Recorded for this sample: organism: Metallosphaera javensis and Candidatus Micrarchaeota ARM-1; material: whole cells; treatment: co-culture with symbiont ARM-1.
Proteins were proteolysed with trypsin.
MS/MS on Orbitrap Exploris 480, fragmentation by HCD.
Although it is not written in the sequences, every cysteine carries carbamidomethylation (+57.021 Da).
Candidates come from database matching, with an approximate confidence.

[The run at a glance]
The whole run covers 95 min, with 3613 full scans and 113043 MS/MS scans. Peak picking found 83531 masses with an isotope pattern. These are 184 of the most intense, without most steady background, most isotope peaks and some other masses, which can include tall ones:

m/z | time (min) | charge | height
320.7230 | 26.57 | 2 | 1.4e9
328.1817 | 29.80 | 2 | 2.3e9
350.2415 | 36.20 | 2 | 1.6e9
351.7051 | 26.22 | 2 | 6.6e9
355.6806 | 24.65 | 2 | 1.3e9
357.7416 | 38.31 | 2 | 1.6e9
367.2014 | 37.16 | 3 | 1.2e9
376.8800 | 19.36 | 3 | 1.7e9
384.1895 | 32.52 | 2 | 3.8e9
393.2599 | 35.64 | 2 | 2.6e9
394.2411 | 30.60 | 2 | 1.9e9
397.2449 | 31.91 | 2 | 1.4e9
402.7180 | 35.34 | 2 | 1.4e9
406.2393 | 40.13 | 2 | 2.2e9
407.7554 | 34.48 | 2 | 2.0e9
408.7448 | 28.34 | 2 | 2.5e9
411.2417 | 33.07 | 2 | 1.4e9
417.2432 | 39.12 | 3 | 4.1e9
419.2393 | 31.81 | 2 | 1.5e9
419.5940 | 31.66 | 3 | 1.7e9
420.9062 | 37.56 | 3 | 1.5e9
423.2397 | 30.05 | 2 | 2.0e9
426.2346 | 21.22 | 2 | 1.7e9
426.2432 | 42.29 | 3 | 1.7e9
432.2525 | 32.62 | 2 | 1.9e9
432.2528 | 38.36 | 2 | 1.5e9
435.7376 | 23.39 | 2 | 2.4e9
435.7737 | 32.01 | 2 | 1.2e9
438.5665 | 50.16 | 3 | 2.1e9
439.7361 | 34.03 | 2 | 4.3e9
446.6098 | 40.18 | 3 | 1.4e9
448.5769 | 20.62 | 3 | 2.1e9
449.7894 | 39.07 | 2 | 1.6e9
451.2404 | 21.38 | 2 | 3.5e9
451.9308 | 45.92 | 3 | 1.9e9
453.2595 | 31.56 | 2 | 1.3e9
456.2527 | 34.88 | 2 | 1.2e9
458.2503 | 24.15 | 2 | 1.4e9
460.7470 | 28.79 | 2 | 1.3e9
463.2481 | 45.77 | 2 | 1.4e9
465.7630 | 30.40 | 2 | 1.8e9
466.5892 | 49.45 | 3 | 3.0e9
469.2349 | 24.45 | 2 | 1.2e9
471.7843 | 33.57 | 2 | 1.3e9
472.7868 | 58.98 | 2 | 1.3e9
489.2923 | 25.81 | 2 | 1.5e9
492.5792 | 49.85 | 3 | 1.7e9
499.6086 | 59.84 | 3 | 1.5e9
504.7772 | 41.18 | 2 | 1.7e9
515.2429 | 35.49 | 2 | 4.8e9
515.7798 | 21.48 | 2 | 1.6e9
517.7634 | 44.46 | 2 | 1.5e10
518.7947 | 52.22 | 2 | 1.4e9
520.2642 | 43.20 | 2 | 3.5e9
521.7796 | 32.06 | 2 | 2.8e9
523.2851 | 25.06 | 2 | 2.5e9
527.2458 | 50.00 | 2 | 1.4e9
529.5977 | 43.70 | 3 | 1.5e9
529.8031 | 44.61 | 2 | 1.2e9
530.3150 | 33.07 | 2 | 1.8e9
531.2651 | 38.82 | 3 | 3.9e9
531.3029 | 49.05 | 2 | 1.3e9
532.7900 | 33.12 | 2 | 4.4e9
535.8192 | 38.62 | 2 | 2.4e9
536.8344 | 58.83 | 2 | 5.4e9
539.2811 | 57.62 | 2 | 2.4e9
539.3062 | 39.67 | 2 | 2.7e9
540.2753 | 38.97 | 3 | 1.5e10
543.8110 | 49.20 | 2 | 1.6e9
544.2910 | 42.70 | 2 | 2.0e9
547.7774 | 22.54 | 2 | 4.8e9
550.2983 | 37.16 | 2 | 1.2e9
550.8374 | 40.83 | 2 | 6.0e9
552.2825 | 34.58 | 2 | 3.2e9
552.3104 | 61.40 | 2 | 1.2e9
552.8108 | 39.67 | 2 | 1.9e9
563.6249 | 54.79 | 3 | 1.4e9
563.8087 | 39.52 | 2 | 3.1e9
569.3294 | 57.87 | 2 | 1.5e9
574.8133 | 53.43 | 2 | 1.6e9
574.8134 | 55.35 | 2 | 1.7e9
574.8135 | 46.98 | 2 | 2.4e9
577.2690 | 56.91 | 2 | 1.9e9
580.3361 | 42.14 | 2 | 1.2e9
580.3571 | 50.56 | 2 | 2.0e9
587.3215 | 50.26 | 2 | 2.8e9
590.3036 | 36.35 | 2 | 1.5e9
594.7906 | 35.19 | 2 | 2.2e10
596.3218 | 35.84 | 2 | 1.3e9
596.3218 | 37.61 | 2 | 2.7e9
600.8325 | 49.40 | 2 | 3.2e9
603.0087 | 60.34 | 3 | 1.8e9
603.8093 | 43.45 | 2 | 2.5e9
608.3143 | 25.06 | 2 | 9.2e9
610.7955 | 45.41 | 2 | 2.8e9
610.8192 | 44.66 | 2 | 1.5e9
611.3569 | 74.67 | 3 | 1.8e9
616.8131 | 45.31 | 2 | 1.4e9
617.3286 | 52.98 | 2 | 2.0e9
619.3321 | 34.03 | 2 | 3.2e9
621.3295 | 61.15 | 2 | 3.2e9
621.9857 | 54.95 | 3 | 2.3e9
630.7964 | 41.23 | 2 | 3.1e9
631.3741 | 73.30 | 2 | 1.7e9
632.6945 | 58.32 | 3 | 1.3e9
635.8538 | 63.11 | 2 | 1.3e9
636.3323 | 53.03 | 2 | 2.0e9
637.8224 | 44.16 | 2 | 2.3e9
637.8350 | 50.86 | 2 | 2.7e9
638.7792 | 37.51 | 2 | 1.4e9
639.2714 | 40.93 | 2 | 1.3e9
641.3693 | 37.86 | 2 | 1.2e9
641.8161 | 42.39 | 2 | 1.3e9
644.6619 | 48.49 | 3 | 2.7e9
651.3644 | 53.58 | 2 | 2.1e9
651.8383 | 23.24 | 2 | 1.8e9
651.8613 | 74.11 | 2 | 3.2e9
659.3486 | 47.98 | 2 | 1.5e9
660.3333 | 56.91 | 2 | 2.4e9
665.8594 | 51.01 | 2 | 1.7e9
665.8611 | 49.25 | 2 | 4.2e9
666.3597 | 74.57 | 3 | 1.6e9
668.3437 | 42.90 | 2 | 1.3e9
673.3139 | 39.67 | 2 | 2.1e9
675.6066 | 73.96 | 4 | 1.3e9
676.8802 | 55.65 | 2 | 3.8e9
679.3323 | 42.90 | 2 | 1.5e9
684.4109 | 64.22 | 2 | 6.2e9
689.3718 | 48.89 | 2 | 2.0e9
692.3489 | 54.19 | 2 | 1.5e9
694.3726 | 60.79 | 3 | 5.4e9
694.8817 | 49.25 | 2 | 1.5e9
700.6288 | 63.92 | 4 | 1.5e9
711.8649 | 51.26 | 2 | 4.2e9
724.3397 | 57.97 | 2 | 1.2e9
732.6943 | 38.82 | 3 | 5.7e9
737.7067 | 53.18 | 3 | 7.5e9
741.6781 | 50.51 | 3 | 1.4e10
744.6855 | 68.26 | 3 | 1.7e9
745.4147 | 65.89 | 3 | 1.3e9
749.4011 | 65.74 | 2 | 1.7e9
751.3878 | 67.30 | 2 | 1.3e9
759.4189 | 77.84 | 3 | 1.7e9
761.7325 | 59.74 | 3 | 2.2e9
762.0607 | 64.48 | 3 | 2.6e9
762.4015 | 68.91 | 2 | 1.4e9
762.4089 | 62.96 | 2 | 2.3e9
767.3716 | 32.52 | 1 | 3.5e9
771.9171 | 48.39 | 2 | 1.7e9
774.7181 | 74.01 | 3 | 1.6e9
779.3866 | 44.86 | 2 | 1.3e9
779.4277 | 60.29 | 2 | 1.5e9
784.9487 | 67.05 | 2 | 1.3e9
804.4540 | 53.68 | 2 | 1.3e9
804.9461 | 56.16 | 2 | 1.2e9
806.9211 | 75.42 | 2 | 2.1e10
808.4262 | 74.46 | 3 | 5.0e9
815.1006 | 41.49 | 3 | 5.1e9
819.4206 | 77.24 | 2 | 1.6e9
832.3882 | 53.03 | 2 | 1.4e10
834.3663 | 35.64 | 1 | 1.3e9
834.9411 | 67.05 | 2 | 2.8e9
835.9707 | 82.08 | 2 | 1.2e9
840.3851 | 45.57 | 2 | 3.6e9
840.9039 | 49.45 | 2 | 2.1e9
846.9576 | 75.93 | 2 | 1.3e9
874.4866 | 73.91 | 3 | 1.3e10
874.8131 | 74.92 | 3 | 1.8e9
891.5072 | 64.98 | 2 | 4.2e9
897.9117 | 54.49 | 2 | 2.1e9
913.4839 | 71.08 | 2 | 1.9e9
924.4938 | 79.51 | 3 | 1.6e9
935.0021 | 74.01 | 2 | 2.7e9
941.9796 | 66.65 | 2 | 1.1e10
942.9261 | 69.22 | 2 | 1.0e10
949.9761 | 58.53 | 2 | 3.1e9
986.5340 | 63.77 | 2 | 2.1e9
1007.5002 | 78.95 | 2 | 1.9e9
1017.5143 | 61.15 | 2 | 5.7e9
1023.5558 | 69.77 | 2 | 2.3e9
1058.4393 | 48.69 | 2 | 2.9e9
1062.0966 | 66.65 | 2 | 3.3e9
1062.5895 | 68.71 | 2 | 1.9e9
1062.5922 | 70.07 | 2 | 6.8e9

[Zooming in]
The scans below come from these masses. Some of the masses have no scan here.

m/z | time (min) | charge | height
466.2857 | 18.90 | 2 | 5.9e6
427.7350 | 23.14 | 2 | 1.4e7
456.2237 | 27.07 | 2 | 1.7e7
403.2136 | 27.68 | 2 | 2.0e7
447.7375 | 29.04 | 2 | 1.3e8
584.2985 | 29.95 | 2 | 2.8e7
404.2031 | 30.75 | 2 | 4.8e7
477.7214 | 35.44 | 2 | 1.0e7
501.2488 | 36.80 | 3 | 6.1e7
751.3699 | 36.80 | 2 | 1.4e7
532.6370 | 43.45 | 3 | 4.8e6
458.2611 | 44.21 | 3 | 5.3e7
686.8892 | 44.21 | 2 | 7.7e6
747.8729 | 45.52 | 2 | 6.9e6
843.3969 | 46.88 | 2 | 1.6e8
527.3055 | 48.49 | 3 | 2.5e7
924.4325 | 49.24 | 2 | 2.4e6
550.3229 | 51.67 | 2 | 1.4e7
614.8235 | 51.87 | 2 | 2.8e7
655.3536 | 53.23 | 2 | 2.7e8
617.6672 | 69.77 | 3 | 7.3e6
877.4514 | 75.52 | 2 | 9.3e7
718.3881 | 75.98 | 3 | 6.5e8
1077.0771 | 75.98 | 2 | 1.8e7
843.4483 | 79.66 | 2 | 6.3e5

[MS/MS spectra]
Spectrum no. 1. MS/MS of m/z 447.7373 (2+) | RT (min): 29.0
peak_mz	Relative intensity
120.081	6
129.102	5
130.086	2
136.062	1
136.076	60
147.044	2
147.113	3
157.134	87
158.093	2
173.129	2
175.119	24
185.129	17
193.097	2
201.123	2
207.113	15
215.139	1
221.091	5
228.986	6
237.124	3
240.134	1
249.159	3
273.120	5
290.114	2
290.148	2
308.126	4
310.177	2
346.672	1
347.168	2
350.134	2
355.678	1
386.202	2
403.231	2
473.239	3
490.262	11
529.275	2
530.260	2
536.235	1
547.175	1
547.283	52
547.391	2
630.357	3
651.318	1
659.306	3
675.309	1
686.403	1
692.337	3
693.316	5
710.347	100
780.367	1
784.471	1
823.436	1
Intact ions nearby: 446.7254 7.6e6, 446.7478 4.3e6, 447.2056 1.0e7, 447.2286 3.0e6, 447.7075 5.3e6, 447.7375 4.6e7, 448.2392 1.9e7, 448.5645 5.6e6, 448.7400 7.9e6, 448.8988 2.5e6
Ion assignments:
- y1 +R, 175.119
- y2 +D, 290.148
- y3 +L, 403.231
- y4 +S, 490.262
- y5 +G, 547.283
- y6 +Y, 710.347
- y6++, 355.678
- y7 +I, 823.436
- b2 +AI, 185.129
- y1-NH3, 158.093
- y2-NH3, 273.120
- y3-NH3, 386.202
- y4-NH3, 473.239
- y4-NH3++, 237.124
- y5-H2O, 529.275
- y5-NH3, 530.260
- y6-H2O, 692.337
- y6-NH3, 693.316
- y6-H2O++, 346.672
- y6-NH3++, 347.168
- a2, 157.134
- int(SL-CO), 173.129
- int(YG-CO), 193.097
- int(SL), 201.123
- int(YG), 221.091
- int(YGS-H2O), 290.114
- int(YGS), 308.126
- Imm-Y, 136.076
Proposed peptides: {"AIYGSLDR": 0.65, "AIYGSIDR": 0.35}

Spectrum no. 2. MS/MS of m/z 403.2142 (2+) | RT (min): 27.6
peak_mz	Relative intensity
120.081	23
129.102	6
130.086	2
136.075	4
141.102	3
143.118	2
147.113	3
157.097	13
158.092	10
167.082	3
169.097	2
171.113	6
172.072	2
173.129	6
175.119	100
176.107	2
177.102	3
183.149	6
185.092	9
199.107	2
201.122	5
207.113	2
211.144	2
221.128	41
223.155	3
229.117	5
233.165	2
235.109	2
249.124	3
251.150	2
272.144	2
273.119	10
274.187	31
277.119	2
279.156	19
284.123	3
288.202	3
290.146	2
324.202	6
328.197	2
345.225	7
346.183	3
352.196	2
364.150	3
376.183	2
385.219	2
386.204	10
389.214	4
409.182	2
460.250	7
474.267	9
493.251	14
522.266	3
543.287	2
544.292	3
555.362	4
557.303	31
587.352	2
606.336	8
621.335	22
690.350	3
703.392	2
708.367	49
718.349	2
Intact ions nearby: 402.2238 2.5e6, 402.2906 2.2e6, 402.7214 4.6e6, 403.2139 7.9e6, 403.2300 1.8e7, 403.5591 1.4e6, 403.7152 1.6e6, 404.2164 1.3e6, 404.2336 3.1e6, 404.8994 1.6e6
Ion assignments:
- y1 +R, 175.119
- y2 +V, 274.187
- y3 +D, 389.214
- y4 +A, 460.250
- y5 +P, 557.303
- y5++, 279.156
- b2 +TF, 249.124
- y1-NH3, 158.092
- a2, 221.128
- int(PA-CO), 141.102
- int(PA), 169.097
- int(PAD), 284.123
- Imm-F, 120.081
Proposed peptides: {"TFPADVR": 0.75, "anything else": 0.25}

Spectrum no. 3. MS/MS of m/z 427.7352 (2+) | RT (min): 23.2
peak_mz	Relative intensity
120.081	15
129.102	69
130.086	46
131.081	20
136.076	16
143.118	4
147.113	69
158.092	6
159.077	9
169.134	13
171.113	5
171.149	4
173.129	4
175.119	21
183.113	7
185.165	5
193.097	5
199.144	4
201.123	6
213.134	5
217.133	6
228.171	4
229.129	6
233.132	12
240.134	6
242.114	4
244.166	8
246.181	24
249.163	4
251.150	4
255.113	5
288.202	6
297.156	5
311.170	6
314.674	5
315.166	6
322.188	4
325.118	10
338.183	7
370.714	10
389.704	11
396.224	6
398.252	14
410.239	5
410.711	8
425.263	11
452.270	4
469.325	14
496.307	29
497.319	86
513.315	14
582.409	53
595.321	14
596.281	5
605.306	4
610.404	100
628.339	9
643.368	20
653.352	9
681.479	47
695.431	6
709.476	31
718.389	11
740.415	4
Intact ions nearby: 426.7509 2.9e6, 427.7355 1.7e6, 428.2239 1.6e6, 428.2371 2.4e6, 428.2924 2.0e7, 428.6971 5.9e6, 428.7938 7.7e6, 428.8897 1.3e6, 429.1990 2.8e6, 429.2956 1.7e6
Ion assignments:
- y1 +R, 175.119
- y2 +I, 288.202
- y3 +H, 425.263
- y5 +FA, 643.368
- y5++, 322.188
- y6 +P, 740.415
- y6++, 370.714
- y1-NH3, 158.092
- Imm-F, 120.081
Proposed peptides: {"NPFAHIR": 0.90}

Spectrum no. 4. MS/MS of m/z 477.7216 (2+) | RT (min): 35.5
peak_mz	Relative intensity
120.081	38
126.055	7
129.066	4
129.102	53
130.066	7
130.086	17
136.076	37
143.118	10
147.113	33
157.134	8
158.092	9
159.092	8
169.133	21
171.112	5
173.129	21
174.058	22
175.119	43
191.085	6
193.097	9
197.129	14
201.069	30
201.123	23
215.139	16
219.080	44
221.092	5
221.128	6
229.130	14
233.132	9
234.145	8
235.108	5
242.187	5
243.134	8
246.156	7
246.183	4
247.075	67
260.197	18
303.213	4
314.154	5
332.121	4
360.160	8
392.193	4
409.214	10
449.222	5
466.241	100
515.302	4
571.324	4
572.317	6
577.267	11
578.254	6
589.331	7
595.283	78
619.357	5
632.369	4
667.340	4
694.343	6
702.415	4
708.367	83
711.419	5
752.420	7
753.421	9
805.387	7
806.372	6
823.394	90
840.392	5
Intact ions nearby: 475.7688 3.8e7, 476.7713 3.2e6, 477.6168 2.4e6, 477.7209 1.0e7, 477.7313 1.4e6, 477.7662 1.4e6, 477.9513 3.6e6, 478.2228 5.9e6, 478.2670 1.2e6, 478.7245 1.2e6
Ion assignments:
- y1 +R, 175.119
- y2 +A, 246.156
- y3 +Y, 409.214
- y4 +G, 466.241
- y5 +E, 595.283
- y6 +L, 708.367
- y7 +D, 823.394
- b2 +MD, 247.075
- b3 +L, 360.160
- y1-NH3, 158.092
- y2-NH3, 229.130
- y3-NH3, 392.193
- y5-H2O, 577.267
- y5-NH3, 578.254
- y7-H2O, 805.387
- y7-NH3, 806.372
- a2, 219.080
- int(GY-CO), 193.097
- int(LE-CO), 215.139
- int(GY), 221.092
- int(YA), 235.108
- int(LE), 243.134
- Imm-Y, 136.076
Proposed peptides: {"MDLEGYAR": 0.99}

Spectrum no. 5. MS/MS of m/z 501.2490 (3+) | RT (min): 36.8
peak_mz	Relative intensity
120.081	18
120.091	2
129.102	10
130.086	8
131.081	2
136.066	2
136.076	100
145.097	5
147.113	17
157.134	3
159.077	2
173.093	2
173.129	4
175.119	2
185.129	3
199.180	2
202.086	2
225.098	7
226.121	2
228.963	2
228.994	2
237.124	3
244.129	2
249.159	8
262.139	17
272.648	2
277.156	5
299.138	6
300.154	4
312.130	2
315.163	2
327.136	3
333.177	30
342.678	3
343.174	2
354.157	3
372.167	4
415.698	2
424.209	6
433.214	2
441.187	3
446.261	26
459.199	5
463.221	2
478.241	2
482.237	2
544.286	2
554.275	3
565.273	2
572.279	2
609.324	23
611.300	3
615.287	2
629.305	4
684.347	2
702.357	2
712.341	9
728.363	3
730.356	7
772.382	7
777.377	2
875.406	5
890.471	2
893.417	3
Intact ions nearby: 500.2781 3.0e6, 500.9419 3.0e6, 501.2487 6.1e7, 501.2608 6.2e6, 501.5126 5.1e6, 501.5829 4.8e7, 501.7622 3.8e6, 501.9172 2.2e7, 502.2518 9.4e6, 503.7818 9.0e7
Ion assignments:
- y1 +K, 147.113
- y2 +D, 262.139
- y3 +A, 333.177
- y4 +L, 446.261
- y5 +Y, 609.324
- y6 +Y, 772.382
- b3 +FSH, 372.167
- b4 +S, 459.199
- b5 +L, 572.279
- b6 +G, 629.305
- b7 +T, 730.356
- b8 +Y, 893.417
- y1-H2O, 129.102
- y1-NH3, 130.086
- y2-H2O, 244.129
- y3-H2O, 315.163
- b3-H2O, 354.157
- b4-H2O, 441.187
- b5-H2O, 554.275
- b6-H2O, 611.300
- b7-H2O, 712.341
- b8-H2O, 875.406
- a5, 544.286
- a7, 702.357
- int(GT-CO), 131.081
- int(LA-CO), 157.134
- int(GT), 159.077
- int(LA), 185.129
- int(SH), 225.098
- int(YL-CO), 249.159
- int(YL), 277.156
- int(YY-CO), 299.138
- int(LAD), 300.154
- int(SHS), 312.130
- int(YY), 327.136
- int(YLAD), 463.221
- Imm-F, 120.081
- Imm-Y, 136.076
Proposed peptides: {"FSHSLGTYYLADK": 0.99}

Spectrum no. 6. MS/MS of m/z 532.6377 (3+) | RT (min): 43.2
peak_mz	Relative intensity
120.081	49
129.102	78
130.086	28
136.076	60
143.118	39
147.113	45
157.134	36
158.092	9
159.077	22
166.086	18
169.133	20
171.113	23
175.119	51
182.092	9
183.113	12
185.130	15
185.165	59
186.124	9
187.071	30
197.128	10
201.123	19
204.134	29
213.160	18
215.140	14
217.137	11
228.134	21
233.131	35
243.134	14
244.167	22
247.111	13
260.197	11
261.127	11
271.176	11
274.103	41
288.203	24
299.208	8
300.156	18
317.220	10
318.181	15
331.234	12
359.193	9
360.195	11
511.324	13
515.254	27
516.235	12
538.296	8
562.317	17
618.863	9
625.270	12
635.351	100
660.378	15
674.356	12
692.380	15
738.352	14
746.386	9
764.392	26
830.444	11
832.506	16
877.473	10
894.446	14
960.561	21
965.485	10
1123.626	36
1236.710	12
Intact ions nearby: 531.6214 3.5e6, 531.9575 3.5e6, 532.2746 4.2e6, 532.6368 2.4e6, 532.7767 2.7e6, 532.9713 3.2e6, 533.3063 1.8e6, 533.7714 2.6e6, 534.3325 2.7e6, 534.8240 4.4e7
Ion assignments:
- y1 +K, 147.113
- y2 +G, 204.134
- y3 +I, 317.220
- y7, 832.506
- y8 +Q, 960.561
- y9 +Y, 1123.626
- y9++, 562.317
- y10 +I, 1236.710
- y10++, 618.863
- y11++ +M[+15.9949], 692.380
- b2 +IV, 213.160
- b3 +M[+15.9949], 360.195
- y1-H2O, 129.102
- y1-NH3, 130.086
- y2-H2O, 186.124
- y3-H2O, 299.208
- y11-CH4SO++, 660.378
- b6-H2O, 746.386
- a2, 185.165
- Imm-Y, 136.076
Proposed peptides: {"IVM[+15.9949]IYQYRPVIGK": 0.99}

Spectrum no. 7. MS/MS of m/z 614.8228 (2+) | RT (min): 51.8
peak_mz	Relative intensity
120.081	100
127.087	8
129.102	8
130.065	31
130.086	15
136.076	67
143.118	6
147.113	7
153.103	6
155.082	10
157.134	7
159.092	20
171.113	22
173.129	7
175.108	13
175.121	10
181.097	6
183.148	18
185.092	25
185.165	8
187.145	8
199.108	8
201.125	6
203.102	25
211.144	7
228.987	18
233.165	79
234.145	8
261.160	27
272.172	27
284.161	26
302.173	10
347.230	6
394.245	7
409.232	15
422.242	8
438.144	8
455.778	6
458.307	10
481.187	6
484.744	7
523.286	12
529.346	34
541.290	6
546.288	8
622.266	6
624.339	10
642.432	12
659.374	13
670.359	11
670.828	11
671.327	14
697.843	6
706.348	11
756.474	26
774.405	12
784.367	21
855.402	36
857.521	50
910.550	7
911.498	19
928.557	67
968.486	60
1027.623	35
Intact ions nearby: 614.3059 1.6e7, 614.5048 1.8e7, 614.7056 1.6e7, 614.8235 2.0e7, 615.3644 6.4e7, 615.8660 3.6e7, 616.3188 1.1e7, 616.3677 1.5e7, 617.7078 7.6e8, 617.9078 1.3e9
Ion assignments:
- y1 +K, 147.113
- y2 +S, 234.145
- y3 +L, 347.230
- y5 +NY, 624.339
- y6 +C, 784.367
- y7 +A, 855.402
- y8 +L, 968.486
- y8++, 484.744
- y9++ +I, 541.290
- b2 +FI, 261.160
- y1-H2O, 129.102
- y1-NH3, 130.086
- a2, 233.165
- int(CNY), 438.144
- Imm-F, 120.081
- Imm-Y, 136.076
Proposed peptides: {"FILACNYLSK": 0.99}

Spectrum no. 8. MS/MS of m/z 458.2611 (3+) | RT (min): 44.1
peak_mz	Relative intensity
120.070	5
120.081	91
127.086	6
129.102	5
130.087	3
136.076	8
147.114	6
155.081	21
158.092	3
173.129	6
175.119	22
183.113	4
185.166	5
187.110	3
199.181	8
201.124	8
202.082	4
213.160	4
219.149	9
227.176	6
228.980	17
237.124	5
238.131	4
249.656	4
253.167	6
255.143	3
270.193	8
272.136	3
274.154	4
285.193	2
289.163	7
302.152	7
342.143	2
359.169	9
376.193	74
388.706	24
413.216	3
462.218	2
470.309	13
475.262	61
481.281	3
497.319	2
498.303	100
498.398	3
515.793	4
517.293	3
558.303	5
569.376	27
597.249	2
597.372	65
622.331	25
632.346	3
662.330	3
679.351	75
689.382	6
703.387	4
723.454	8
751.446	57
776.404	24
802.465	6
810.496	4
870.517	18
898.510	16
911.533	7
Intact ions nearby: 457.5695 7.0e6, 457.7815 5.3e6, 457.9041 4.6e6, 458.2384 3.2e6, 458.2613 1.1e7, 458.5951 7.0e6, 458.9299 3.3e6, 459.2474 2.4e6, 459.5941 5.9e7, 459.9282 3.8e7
Ion assignments:
- y1 +R, 175.119
- y2 +N, 289.163
- y3 +S, 376.193
- y4 +V, 475.262
- y4++, 238.131
- y5 +F, 622.331
- y6 +G, 679.351
- y7 +P, 776.404
- y7++, 388.706
- b2 +LR, 270.193
- b4 +VE, 498.303
- b4++, 249.656
- b5 +V, 597.372
- b7 +PG, 751.446
- b8 +F, 898.510
- y1-NH3, 158.092
- y2-NH3, 272.136
- y3-NH3, 359.169
- y6-NH3, 662.330
- b2-NH3, 253.167
- b2-NH3++, 127.086
- b4-NH3, 481.281
- a4, 470.309
- a5, 569.376
- a7, 723.454
- a8, 870.517
- int(PG), 155.081
- int(SN), 202.082
- int(PGF), 302.152
- Imm-F, 120.081
Proposed peptides: {"LRVEVPGFVSNR": 0.99}

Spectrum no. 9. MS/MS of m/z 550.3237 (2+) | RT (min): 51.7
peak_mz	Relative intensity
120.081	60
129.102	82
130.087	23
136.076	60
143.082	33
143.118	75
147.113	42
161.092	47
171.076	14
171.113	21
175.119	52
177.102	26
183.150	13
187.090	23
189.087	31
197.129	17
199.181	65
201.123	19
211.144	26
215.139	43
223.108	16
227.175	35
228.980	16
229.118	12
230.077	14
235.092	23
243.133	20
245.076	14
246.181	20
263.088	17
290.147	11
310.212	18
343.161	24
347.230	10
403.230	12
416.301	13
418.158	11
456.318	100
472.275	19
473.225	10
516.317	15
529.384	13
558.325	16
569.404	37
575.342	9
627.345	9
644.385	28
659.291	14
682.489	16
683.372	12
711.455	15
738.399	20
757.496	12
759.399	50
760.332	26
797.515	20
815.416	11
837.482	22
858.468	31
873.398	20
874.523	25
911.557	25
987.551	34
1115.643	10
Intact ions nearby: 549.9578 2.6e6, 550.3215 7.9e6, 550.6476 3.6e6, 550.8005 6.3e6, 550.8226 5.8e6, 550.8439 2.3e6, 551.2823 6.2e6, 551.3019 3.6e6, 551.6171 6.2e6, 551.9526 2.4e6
Ion assignments:
- y1 +K, 147.113
- y2 +V, 246.181
- y4 +PL, 456.318
- y5 +I, 569.404
- y6 +L, 682.489
- y7 +D, 797.515
- y8 +N, 911.557
- b2 +ST, 189.087
- b4 +ND, 418.158
- y1-H2O, 129.102
- y1-NH3, 130.087
- b2-H2O, 171.076
- a2, 161.092
- int(PLV), 310.212
- int(NDL), 343.161
Proposed peptides: {"STNDLIPLVK": 0.99}

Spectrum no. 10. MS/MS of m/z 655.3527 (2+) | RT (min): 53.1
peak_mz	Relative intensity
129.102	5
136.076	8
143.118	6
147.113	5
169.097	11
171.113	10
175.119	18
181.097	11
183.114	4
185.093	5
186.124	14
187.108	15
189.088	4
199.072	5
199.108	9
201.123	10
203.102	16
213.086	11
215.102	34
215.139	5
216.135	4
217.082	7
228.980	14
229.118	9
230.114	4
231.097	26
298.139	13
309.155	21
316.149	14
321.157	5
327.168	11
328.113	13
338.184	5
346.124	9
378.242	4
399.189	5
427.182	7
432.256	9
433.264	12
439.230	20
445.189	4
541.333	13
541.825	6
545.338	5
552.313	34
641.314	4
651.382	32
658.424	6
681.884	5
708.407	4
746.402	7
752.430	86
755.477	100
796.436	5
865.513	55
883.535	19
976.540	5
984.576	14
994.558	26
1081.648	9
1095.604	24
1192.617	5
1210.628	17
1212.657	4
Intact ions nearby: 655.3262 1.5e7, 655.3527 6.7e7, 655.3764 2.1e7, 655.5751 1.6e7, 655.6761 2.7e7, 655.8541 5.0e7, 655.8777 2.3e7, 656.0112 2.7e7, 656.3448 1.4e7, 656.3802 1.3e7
Ion assignments:
- y1 +R, 175.119
- y2 +Y, 338.184
- y3 +T, 439.230
- y4 +L, 552.313
- y5 +V, 651.382
- y6 +T, 752.430
- y7 +L, 865.513
- y7++, 433.264
- y8 +E, 994.558
- y9 +T, 1095.604
- y10 +D, 1210.628
- b2 +VD, 215.102
- b3 +T, 316.149
- b4 +E, 445.189
- y2-NH3, 321.157
- y8-H2O, 976.540
- y10-H2O, 1192.617
- b3-H2O, 298.139
- b4-H2O, 427.182
- b6-H2O, 641.314
- a2, 187.108
- int(TV-H2O), 183.114
- int(DT-CO), 189.088
- int(DT-H2O), 199.072
- int(TV), 201.123
- int(TE-CO), 203.102
- int(TE-H2O), 213.086
- int(LT), 215.139
- int(DT), 217.082
- int(TE), 231.097
- int(DTE-H2O), 328.113
- int(DTE), 346.124
- Imm-Y, 136.076
Proposed peptides: {"VDTELTVLTYR": 0.99}

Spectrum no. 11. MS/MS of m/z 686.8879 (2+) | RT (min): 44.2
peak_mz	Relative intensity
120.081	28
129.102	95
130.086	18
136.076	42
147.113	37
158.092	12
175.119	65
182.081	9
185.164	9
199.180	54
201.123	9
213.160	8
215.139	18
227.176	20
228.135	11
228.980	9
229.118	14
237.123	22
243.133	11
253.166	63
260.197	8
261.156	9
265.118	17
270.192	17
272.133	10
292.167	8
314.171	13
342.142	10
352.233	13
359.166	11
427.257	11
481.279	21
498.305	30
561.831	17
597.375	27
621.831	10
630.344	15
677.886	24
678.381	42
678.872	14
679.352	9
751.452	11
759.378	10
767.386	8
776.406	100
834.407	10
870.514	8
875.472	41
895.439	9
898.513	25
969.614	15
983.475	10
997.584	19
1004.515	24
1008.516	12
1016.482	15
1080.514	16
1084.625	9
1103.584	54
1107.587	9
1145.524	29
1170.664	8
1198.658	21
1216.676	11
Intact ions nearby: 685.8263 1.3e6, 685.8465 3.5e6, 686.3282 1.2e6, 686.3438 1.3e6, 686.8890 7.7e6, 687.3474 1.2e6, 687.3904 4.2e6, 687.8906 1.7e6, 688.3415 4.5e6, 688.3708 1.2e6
The same neutral mass as scan 8, at another charge and at about the same time. Recurring here: scan 8's b2, b4, b5, b7, b8, y1, y6 and y7.
Ion assignments:
- y1 +R, 175.119
- y6, 679.352
- y7 +P, 776.406
- y8 +V, 875.472
- y9 +E, 1004.515
- y10 +V, 1103.584
- y11++ +R, 630.344
- b2 +LR, 270.192
- b4 +VE, 498.305
- b5 +V, 597.375
- b7 +PG, 751.452
- b8 +F, 898.513
- b9 +V, 997.584
- b10 +S, 1084.625
- b11 +N, 1198.658
- y1-NH3, 158.092
- y2-NH3, 272.133
- y3-NH3, 359.166
- y7-NH3, 759.378
- y11-NH3++, 621.831
- b2-NH3, 253.166
- b3-NH3, 352.233
- b4-NH3, 481.279
- a11, 1170.664
- prec-H2O++, 677.886
- prec-NH3++, 678.381
- int(VE-CO), 201.123
- int(VE), 229.118
- Imm-F, 120.081
Proposed peptides: {"LRVEVPGFVSNR": 0.99}

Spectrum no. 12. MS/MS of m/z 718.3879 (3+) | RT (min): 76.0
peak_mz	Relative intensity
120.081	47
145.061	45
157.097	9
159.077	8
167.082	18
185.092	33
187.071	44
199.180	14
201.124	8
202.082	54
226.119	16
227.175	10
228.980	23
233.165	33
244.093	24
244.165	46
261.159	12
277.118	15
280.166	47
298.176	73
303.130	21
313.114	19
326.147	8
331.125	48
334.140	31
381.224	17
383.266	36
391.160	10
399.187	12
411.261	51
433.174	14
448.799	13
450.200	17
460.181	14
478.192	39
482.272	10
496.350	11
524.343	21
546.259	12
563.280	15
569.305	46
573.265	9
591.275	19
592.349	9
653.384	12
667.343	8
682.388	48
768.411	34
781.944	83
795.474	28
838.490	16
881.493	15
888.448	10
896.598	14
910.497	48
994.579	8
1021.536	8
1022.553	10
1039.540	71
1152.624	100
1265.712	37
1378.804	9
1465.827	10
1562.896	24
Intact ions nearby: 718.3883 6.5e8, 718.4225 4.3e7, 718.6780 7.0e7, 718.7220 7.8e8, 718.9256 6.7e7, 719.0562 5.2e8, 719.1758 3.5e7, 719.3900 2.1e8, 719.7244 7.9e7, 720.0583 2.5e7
Ion assignments:
- y2 +PK, 244.165
- y3 +H, 381.224
- y4 +T, 482.272
- y5 +S, 569.305
- y6 +I, 682.388
- y7 +I, 795.474
- y8 +D, 910.497
- y9 +E, 1039.540
- y10 +L, 1152.624
- y11 +I, 1265.712
- y12 +L, 1378.804
- y13 +S, 1465.827
- y14++ +P, 781.944
- y15++ +I, 838.490
- b2 +SG, 145.061
- b3 +G, 202.082
- b4 +E, 331.125
- b5 +F, 478.192
- b6 +I, 591.275
- b9 +PSL, 888.448
- y9-H2O, 1021.536
- b4-H2O, 313.114
- b5-H2O, 460.181
- b6-H2O, 573.265
- a4, 303.130
- a5, 450.200
- a6, 563.280
- int(PS-CO), 157.097
- int(GE-CO), 159.077
- int(PS-H2O), 167.082
- int(PS), 185.092
- int(GE), 187.071
- int(LI-CO), 199.180
- int(SL), 201.124
- int(LI), 227.175
- int(FI-CO), 233.165
- int(GGE), 244.093
- int(FI), 261.159
- int(EF), 277.118
- int(IPS-H2O), 280.166
- int(IPS), 298.176
- int(STH), 326.147
- int(GEF), 334.140
- int(GGEF), 391.160
- int(IPSL), 411.261
- int(PSLIL), 524.343
- int(PSLILE), 653.384
- Imm-F, 120.081
Proposed peptides: {"SGGEFIPSLILEDIISTHPK": 0.99}

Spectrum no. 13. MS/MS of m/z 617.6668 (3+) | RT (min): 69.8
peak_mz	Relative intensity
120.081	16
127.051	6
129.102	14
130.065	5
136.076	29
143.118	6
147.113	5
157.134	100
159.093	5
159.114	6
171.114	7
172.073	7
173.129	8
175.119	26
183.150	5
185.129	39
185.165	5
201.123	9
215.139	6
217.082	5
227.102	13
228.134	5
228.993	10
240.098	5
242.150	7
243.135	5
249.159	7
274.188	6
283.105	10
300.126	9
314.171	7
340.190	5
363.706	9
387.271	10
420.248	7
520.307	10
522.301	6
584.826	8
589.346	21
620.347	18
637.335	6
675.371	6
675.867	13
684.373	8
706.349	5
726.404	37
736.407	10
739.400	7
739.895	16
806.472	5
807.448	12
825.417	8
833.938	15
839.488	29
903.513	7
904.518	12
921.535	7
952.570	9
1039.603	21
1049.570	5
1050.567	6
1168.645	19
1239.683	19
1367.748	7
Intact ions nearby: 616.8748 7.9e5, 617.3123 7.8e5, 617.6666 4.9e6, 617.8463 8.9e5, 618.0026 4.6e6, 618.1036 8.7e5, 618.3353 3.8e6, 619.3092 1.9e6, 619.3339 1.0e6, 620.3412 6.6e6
Ion assignments:
- y1 +R, 175.119
- y2 +V, 274.188
- y3 +L, 387.271
- y4 +W[+15.9949], 589.346
- y5 +H, 726.404
- y5++, 363.706
- y6 +L, 839.488
- y6++, 420.248
- y7 +I, 952.570
- y8 +S, 1039.603
- y8++, 520.307
- y9 +E, 1168.645
- y9++, 584.826
- y10 +A, 1239.683
- y10++, 620.347
- y11 +Q, 1367.748
- y11++, 684.373
- y14++ +GNQ, 833.938
- b2 +AL, 185.129
- b3 +G, 242.150
- y11-H2O++, 675.371
- y11-NH3++, 675.867
- y12-H2O++, 739.400
- y12-NH3++, 739.895
- y14-NH3++, 825.417
- a2, 157.134
- int(LG-CO), 143.118
- int(LG), 171.114
- int(GN), 172.073
- int(SI-CO), 173.129
- int(SI), 201.123
- int(ES), 217.082
- Imm-W, 159.093
Proposed peptides: {"ALGNQQAESILHW[+15.9949]LVR": 0.90}

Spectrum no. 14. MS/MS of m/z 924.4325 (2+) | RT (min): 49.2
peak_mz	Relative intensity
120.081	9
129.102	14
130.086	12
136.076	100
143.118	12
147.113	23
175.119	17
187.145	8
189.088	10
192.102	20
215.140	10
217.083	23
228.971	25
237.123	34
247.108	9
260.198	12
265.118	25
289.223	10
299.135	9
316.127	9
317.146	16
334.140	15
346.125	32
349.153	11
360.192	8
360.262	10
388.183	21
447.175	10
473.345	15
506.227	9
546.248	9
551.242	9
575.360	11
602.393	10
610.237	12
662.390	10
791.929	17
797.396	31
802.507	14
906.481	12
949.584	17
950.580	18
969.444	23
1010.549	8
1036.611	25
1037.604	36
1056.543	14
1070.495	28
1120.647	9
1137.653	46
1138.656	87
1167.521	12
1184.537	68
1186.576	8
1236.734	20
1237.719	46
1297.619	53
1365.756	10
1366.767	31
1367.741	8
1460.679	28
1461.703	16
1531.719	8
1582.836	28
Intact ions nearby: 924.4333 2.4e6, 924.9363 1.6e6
Ion assignments:
- y1 +R, 175.119
- y7, 797.396
- y9 +GD, 969.444
- y10 +T, 1070.495
- y11 +N, 1184.537
- y12 +I, 1297.619
- y13 +Y, 1460.679
- y14 +A, 1531.719
- b3 +TTN, 317.146
- b4 +A, 388.183
- b5 +Y, 551.242
- y11-NH3, 1167.521
- b3-H2O, 299.135
- int(NAY), 349.153
- Imm-Y, 136.076
Proposed peptides: {"TTNAYINTGDGYSMALR": 0.99}

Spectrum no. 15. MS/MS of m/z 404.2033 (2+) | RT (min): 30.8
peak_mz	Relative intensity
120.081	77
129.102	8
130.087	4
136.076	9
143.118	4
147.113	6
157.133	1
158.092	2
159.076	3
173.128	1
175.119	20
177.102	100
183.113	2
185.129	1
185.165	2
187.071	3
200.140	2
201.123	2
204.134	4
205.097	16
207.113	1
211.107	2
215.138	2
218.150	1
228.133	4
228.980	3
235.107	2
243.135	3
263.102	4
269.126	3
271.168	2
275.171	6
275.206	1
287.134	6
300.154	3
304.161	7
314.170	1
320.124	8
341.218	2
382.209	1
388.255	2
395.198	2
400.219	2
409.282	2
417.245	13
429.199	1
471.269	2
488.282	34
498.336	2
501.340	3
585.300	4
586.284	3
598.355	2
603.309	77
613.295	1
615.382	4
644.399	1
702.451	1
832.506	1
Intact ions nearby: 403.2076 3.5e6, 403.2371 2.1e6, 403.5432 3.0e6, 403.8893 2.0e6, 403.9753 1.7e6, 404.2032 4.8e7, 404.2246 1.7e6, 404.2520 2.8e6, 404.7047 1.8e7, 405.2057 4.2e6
Ion assignments:
- y1 +R, 175.119
- y2 +E, 304.161
- y3 +L, 417.245
- y4 +A, 488.282
- y5 +D, 603.309
- b2 +GF, 205.097
- b3 +D, 320.124
- y1-NH3, 158.092
- y2-NH3, 287.134
- y3-NH3, 400.219
- y5-H2O, 585.300
- y5-NH3, 586.284
- a2, 177.102
- prec-H2O++, 395.198
- int(AL-CO), 157.133
- int(DA-CO), 159.076
- int(AL), 185.129
- int(DA), 187.071
- int(LE-CO), 215.138
- int(FD-CO), 235.107
- int(LE), 243.135
- int(FD), 263.102
- int(DAL), 300.154
- int(ALE), 314.170
- int(DALE), 429.199
- Imm-F, 120.081
Proposed peptides: {"GFDALER": 0.95}

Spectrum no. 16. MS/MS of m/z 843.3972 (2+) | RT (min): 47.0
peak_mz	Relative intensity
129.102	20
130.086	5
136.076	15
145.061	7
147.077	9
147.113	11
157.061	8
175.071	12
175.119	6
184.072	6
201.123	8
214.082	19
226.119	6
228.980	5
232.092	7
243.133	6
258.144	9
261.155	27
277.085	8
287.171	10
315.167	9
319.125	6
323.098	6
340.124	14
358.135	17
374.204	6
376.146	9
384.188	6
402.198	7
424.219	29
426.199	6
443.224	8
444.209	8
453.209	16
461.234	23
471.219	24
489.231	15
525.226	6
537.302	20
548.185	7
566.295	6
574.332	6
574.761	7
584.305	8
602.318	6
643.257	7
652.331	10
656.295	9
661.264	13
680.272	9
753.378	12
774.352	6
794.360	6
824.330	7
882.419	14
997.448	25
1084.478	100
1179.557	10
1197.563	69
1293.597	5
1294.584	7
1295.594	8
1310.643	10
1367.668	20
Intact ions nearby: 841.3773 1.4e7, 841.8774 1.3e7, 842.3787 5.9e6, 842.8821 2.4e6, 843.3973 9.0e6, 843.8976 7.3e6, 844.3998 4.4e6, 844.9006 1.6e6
Ion assignments: none
Proposed peptides: no peptide assigned

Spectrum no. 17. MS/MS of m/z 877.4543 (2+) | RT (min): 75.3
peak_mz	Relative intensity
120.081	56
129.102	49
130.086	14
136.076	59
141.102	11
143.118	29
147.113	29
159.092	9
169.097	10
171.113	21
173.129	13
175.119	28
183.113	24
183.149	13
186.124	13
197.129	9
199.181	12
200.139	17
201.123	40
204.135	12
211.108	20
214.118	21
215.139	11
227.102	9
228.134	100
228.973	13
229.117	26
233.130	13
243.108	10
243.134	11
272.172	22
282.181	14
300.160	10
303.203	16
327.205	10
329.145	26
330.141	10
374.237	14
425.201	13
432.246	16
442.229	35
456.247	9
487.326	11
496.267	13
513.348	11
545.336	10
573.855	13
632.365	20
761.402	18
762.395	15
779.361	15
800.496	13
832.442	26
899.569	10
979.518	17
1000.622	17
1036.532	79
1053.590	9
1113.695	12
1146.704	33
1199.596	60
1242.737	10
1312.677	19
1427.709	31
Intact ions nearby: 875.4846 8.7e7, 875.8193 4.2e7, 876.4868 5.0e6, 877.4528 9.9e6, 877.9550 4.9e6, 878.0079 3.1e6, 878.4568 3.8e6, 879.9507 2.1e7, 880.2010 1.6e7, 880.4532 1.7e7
Ion assignments:
- y1 +K, 147.113
- y3 +GV, 303.203
- y4 +E, 432.246
- y5 +L, 545.336
- y6 +S, 632.365
- y7 +E, 761.402
- y8 +A, 832.442
- y9 +F, 979.518
- y10 +G, 1036.532
- y11 +Y, 1199.596
- y12 +L, 1312.677
- y13 +D, 1427.709
- b2 +LN, 228.134
- b3 +V, 327.205
- b4 +D, 442.229
- y1-H2O, 129.102
- y1-NH3, 130.086
- b2-NH3, 211.108
- b4-NH3, 425.201
- a2, 200.139
- int(SL-CO), 173.129
- int(SL-H2O), 183.113
- int(NV-CO), 186.124
- int(SL), 201.123
- int(NV), 214.118
- int(LE-CO), 215.139
- int(DL), 229.117
- int(LE), 243.134
- int(NVD), 329.145
- Imm-F, 120.081
- Imm-Y, 136.076
Proposed peptides: {"LNVDLYGFAESLEGVK": 0.98}

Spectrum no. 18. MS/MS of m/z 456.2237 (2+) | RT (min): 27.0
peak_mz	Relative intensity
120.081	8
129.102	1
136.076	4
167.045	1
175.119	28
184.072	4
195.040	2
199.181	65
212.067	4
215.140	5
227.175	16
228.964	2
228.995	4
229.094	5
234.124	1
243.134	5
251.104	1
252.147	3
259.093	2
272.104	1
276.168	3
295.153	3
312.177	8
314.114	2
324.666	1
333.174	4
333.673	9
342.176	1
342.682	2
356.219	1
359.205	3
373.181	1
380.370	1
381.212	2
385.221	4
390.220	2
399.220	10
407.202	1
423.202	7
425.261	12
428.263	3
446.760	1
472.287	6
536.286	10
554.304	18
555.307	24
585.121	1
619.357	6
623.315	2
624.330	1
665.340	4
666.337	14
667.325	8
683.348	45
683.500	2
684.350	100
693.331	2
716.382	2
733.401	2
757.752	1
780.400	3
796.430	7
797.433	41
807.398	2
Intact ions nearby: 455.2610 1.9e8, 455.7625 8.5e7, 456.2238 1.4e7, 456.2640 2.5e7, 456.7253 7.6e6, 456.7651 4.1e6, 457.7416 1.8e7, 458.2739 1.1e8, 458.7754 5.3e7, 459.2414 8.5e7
Ion assignments:
- y1 +R, 175.119
- y2 +T, 276.168
- y3 +M[+15.9949], 423.202
- y4 +L, 536.286
- y5 +F, 683.348
- y5++, 342.176
- b2 +NN, 229.094
- y3-CH4SO, 359.205
- y4-CH4SO, 472.287
- y5-CH4SO, 619.357
- y5-H2O, 665.340
- y5-NH3, 666.337
- y5-H2O++, 333.174
- y5-NH3++, 333.673
- y6-CH4SO, 733.401
- b2-NH3, 212.067
- Imm-F, 120.081
Proposed peptides: {"NNFLM[+15.9949]TR": 0.95}

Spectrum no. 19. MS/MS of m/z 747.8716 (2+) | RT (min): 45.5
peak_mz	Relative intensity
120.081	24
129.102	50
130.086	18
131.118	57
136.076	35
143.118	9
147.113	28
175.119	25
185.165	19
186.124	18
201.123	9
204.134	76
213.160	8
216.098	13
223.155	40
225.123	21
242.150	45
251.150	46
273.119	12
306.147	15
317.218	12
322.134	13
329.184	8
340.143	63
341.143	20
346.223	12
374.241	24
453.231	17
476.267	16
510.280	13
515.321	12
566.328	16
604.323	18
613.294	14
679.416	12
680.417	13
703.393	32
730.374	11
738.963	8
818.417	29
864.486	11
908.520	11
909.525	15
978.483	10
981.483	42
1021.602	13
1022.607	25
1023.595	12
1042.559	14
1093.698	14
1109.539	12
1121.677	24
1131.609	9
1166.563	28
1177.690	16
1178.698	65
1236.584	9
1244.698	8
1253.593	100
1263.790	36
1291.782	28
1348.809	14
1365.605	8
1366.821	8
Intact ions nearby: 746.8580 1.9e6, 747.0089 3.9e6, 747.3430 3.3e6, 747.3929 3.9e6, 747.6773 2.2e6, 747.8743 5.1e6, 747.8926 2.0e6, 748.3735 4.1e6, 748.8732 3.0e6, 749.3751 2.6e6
Ion assignments:
- y1 +R, 175.119
- y4 +GLM, 476.267
- y5 +Q, 604.323
- y6 +V, 703.393
- y7 +D, 818.417
- y8 +Y, 981.483
- y9 +Q, 1109.539
- y10 +G, 1166.563
- y11 +S, 1253.593
- b2 +LQ, 242.150
- b3 +S, 329.184
- b2-NH3, 225.123
- int(QSG), 273.119
- Imm-Y, 136.076
Proposed peptides: {"LQSGQYDVQGLMR": 0.99}

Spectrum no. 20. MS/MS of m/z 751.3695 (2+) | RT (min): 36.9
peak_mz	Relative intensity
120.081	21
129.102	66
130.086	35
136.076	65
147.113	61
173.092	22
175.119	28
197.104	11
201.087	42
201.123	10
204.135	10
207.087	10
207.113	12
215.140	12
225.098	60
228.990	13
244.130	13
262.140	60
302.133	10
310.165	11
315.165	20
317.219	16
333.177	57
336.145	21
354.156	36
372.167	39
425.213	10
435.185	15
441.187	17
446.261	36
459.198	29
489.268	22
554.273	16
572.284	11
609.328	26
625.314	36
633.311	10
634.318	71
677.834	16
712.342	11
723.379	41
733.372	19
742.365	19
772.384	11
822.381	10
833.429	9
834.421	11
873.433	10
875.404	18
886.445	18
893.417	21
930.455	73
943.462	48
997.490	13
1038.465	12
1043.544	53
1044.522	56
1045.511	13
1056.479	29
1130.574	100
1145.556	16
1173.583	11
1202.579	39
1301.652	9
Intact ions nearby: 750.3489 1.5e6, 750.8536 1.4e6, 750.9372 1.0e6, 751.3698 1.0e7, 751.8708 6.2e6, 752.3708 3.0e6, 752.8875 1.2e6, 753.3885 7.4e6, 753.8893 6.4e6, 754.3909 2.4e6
The same neutral mass as scan 5, in a different charge state and at about the same time. Recurring here: that scan's b5, b8, y1, y2, y3, y4, y5 and y6.
Ion assignments:
- y1 +K, 147.113
- y2 +D, 262.140
- y3 +A, 333.177
- y4 +L, 446.261
- y5 +Y, 609.328
- y6 +Y, 772.384
- y7 +T, 873.433
- y8 +G, 930.455
- y9 +L, 1043.544
- y10 +S, 1130.574
- y11++ +H, 634.318
- y12++ +S, 677.834
- b3 +FSH, 372.167
- b4 +S, 459.198
- b5 +L, 572.284
- b8 +GTY, 893.417
- b9 +Y, 1056.479
- y1-H2O, 129.102
- y1-NH3, 130.086
- y2-H2O, 244.130
- y3-H2O, 315.165
- y11-H2O++, 625.314
- b3-H2O, 354.156
- b4-H2O, 441.187
- b5-H2O, 554.273
- b7-H2O, 712.342
- b8-H2O, 875.404
- b9-H2O, 1038.465
- a2, 207.113
- prec-H2O++, 742.365
- int(SH-CO), 197.104
- int(SL), 201.123
- int(SH-H2O), 207.087
- int(SH), 225.098
- int(SHSL), 425.213
- Imm-F, 120.081
- Imm-Y, 136.076
Proposed peptides: {"FSHSLGTYYLADK": 0.99}

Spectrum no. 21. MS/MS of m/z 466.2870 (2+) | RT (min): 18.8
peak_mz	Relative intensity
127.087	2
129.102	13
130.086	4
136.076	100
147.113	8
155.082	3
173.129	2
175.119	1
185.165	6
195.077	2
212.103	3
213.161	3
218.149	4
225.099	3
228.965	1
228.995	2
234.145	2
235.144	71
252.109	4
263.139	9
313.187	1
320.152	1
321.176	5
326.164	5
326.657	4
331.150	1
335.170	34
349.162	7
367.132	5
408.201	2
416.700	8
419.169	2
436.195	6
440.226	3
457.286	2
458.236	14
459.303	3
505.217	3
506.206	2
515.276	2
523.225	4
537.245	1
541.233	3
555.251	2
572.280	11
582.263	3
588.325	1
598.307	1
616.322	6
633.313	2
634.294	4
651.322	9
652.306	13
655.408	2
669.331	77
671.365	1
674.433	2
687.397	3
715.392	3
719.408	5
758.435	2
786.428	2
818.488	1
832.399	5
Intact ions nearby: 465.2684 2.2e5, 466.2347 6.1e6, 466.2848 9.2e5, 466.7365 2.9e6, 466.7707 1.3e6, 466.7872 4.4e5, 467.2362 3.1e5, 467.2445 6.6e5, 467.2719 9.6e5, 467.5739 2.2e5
Ion assignments: none
Proposed peptides: unknown

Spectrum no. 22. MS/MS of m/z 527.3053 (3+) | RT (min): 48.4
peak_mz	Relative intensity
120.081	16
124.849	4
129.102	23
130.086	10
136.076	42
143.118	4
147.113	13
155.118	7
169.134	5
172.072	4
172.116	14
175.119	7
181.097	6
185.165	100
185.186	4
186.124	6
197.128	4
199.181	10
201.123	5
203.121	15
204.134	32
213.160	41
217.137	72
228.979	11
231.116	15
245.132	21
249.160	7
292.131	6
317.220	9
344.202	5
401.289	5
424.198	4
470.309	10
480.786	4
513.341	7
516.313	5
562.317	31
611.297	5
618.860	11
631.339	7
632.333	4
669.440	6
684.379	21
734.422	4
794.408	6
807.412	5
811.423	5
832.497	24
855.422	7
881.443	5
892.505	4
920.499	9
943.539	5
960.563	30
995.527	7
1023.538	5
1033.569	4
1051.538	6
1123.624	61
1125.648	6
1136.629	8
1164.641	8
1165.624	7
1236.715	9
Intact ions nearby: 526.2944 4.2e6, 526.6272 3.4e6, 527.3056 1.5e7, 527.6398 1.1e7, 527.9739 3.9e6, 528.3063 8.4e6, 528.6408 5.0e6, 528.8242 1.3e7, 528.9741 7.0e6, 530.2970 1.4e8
Compared with scan 6, the neutral mass is about 16.00 Da lighter. Shared peaks include that scan's y2, y3, y7, y8, y9, y9++, y10 and y10++. Shifted by that mass, divided by the ion's charge: that scan's b3 to 344.202, y11++ to 684.379.
Ion assignments:
- y1 +K, 147.113
- y2 +G, 204.134
- y3 +I, 317.220
- y5 +PV, 513.341
- y6 +R, 669.440
- y7 +Y, 832.497
- y8 +Q, 960.563
- y8++, 480.786
- y9 +Y, 1123.624
- y9++, 562.317
- y10 +I, 1236.715
- y10++, 618.860
- y11++ +M, 684.379
- b2 +IV, 213.160
- b3 +M, 344.202
- y1-H2O, 129.102
- y1-NH3, 130.086
- y2-H2O, 186.124
- y8-NH3, 943.539
- a2, 185.165
- int(PV-CO), 169.134
- int(PV), 197.128
- int(VM-CO), 203.121
- int(MI-CO), 217.137
- int(VM), 231.116
- int(MI), 245.132
- int(YQ), 292.131
- int(YQYR), 611.297
- Imm-Y, 136.076
Proposed peptides: {"IVMIYQYRPVIGK": 0.99}

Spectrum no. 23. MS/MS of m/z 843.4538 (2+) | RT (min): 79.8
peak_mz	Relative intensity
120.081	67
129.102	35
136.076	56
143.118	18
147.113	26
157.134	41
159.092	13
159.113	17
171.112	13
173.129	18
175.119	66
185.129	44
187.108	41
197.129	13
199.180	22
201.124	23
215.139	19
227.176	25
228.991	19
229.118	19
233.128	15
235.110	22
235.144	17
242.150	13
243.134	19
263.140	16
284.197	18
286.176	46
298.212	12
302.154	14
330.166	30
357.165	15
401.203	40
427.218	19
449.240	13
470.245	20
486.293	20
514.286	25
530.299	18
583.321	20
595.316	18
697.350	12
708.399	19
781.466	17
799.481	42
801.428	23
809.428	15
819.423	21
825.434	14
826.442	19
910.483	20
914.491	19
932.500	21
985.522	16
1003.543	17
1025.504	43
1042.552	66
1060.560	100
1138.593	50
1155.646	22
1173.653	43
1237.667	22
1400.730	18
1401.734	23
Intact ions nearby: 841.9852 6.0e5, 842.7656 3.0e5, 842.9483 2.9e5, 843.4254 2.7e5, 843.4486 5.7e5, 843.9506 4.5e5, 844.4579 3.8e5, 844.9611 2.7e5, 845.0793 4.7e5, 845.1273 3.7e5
Ion assignments:
- y1 +R, 175.119
- y5, 595.316
- y6 +I, 708.399
- y8 +AM, 910.483
- y9 +D, 1025.504
- y10 +I, 1138.593
- y11 +V, 1237.667
- y12 +Y, 1400.730
- b2 +SV, 187.108
- b3 +V, 286.176
- b4 +Y, 449.240
- b5-H2O, 530.299
- a2, 159.113
- Imm-F, 120.081
- Imm-Y, 136.076
- y12 M+1, 1401.734
Proposed peptides: {"SVVYVIDAMISFVSR": 0.98}

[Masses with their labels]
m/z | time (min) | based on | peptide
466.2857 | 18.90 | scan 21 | unlabelled
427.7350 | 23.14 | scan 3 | NPFAHIR
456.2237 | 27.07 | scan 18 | NNFLM[+15.9949]TR
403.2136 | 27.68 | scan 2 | TFPADVR (uncertain)
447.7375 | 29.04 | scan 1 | AIYGSLDR (I or L uncertain)
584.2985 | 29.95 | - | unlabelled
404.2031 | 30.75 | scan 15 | GFDALER
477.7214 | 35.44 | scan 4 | MDLEGYAR
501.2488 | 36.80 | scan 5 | FSHSLGTYYLADK
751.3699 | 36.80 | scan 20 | FSHSLGTYYLADK
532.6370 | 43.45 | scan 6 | IVM[+15.9949]IYQYRPVIGK
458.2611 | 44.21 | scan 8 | LRVEVPGFVSNR
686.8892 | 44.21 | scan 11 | LRVEVPGFVSNR
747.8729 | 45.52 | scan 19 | LQSGQYDVQGLMR
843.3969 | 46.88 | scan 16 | unlabelled
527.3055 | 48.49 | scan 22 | IVMIYQYRPVIGK
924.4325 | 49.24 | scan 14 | TTNAYINTGDGYSMALR
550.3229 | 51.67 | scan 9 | STNDLIPLVK
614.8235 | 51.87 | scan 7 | FILACNYLSK
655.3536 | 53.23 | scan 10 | VDTELTVLTYR
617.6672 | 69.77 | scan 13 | ALGNQQAESILHW[+15.9949]LVR
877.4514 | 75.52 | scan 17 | LNVDLYGFAESLEGVK
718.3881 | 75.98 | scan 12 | SGGEFIPSLILEDIISTHPK
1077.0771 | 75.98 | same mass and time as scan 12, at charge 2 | SGGEFIPSLILEDIISTHPK
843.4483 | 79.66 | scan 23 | SVVYVIDAMISFVSR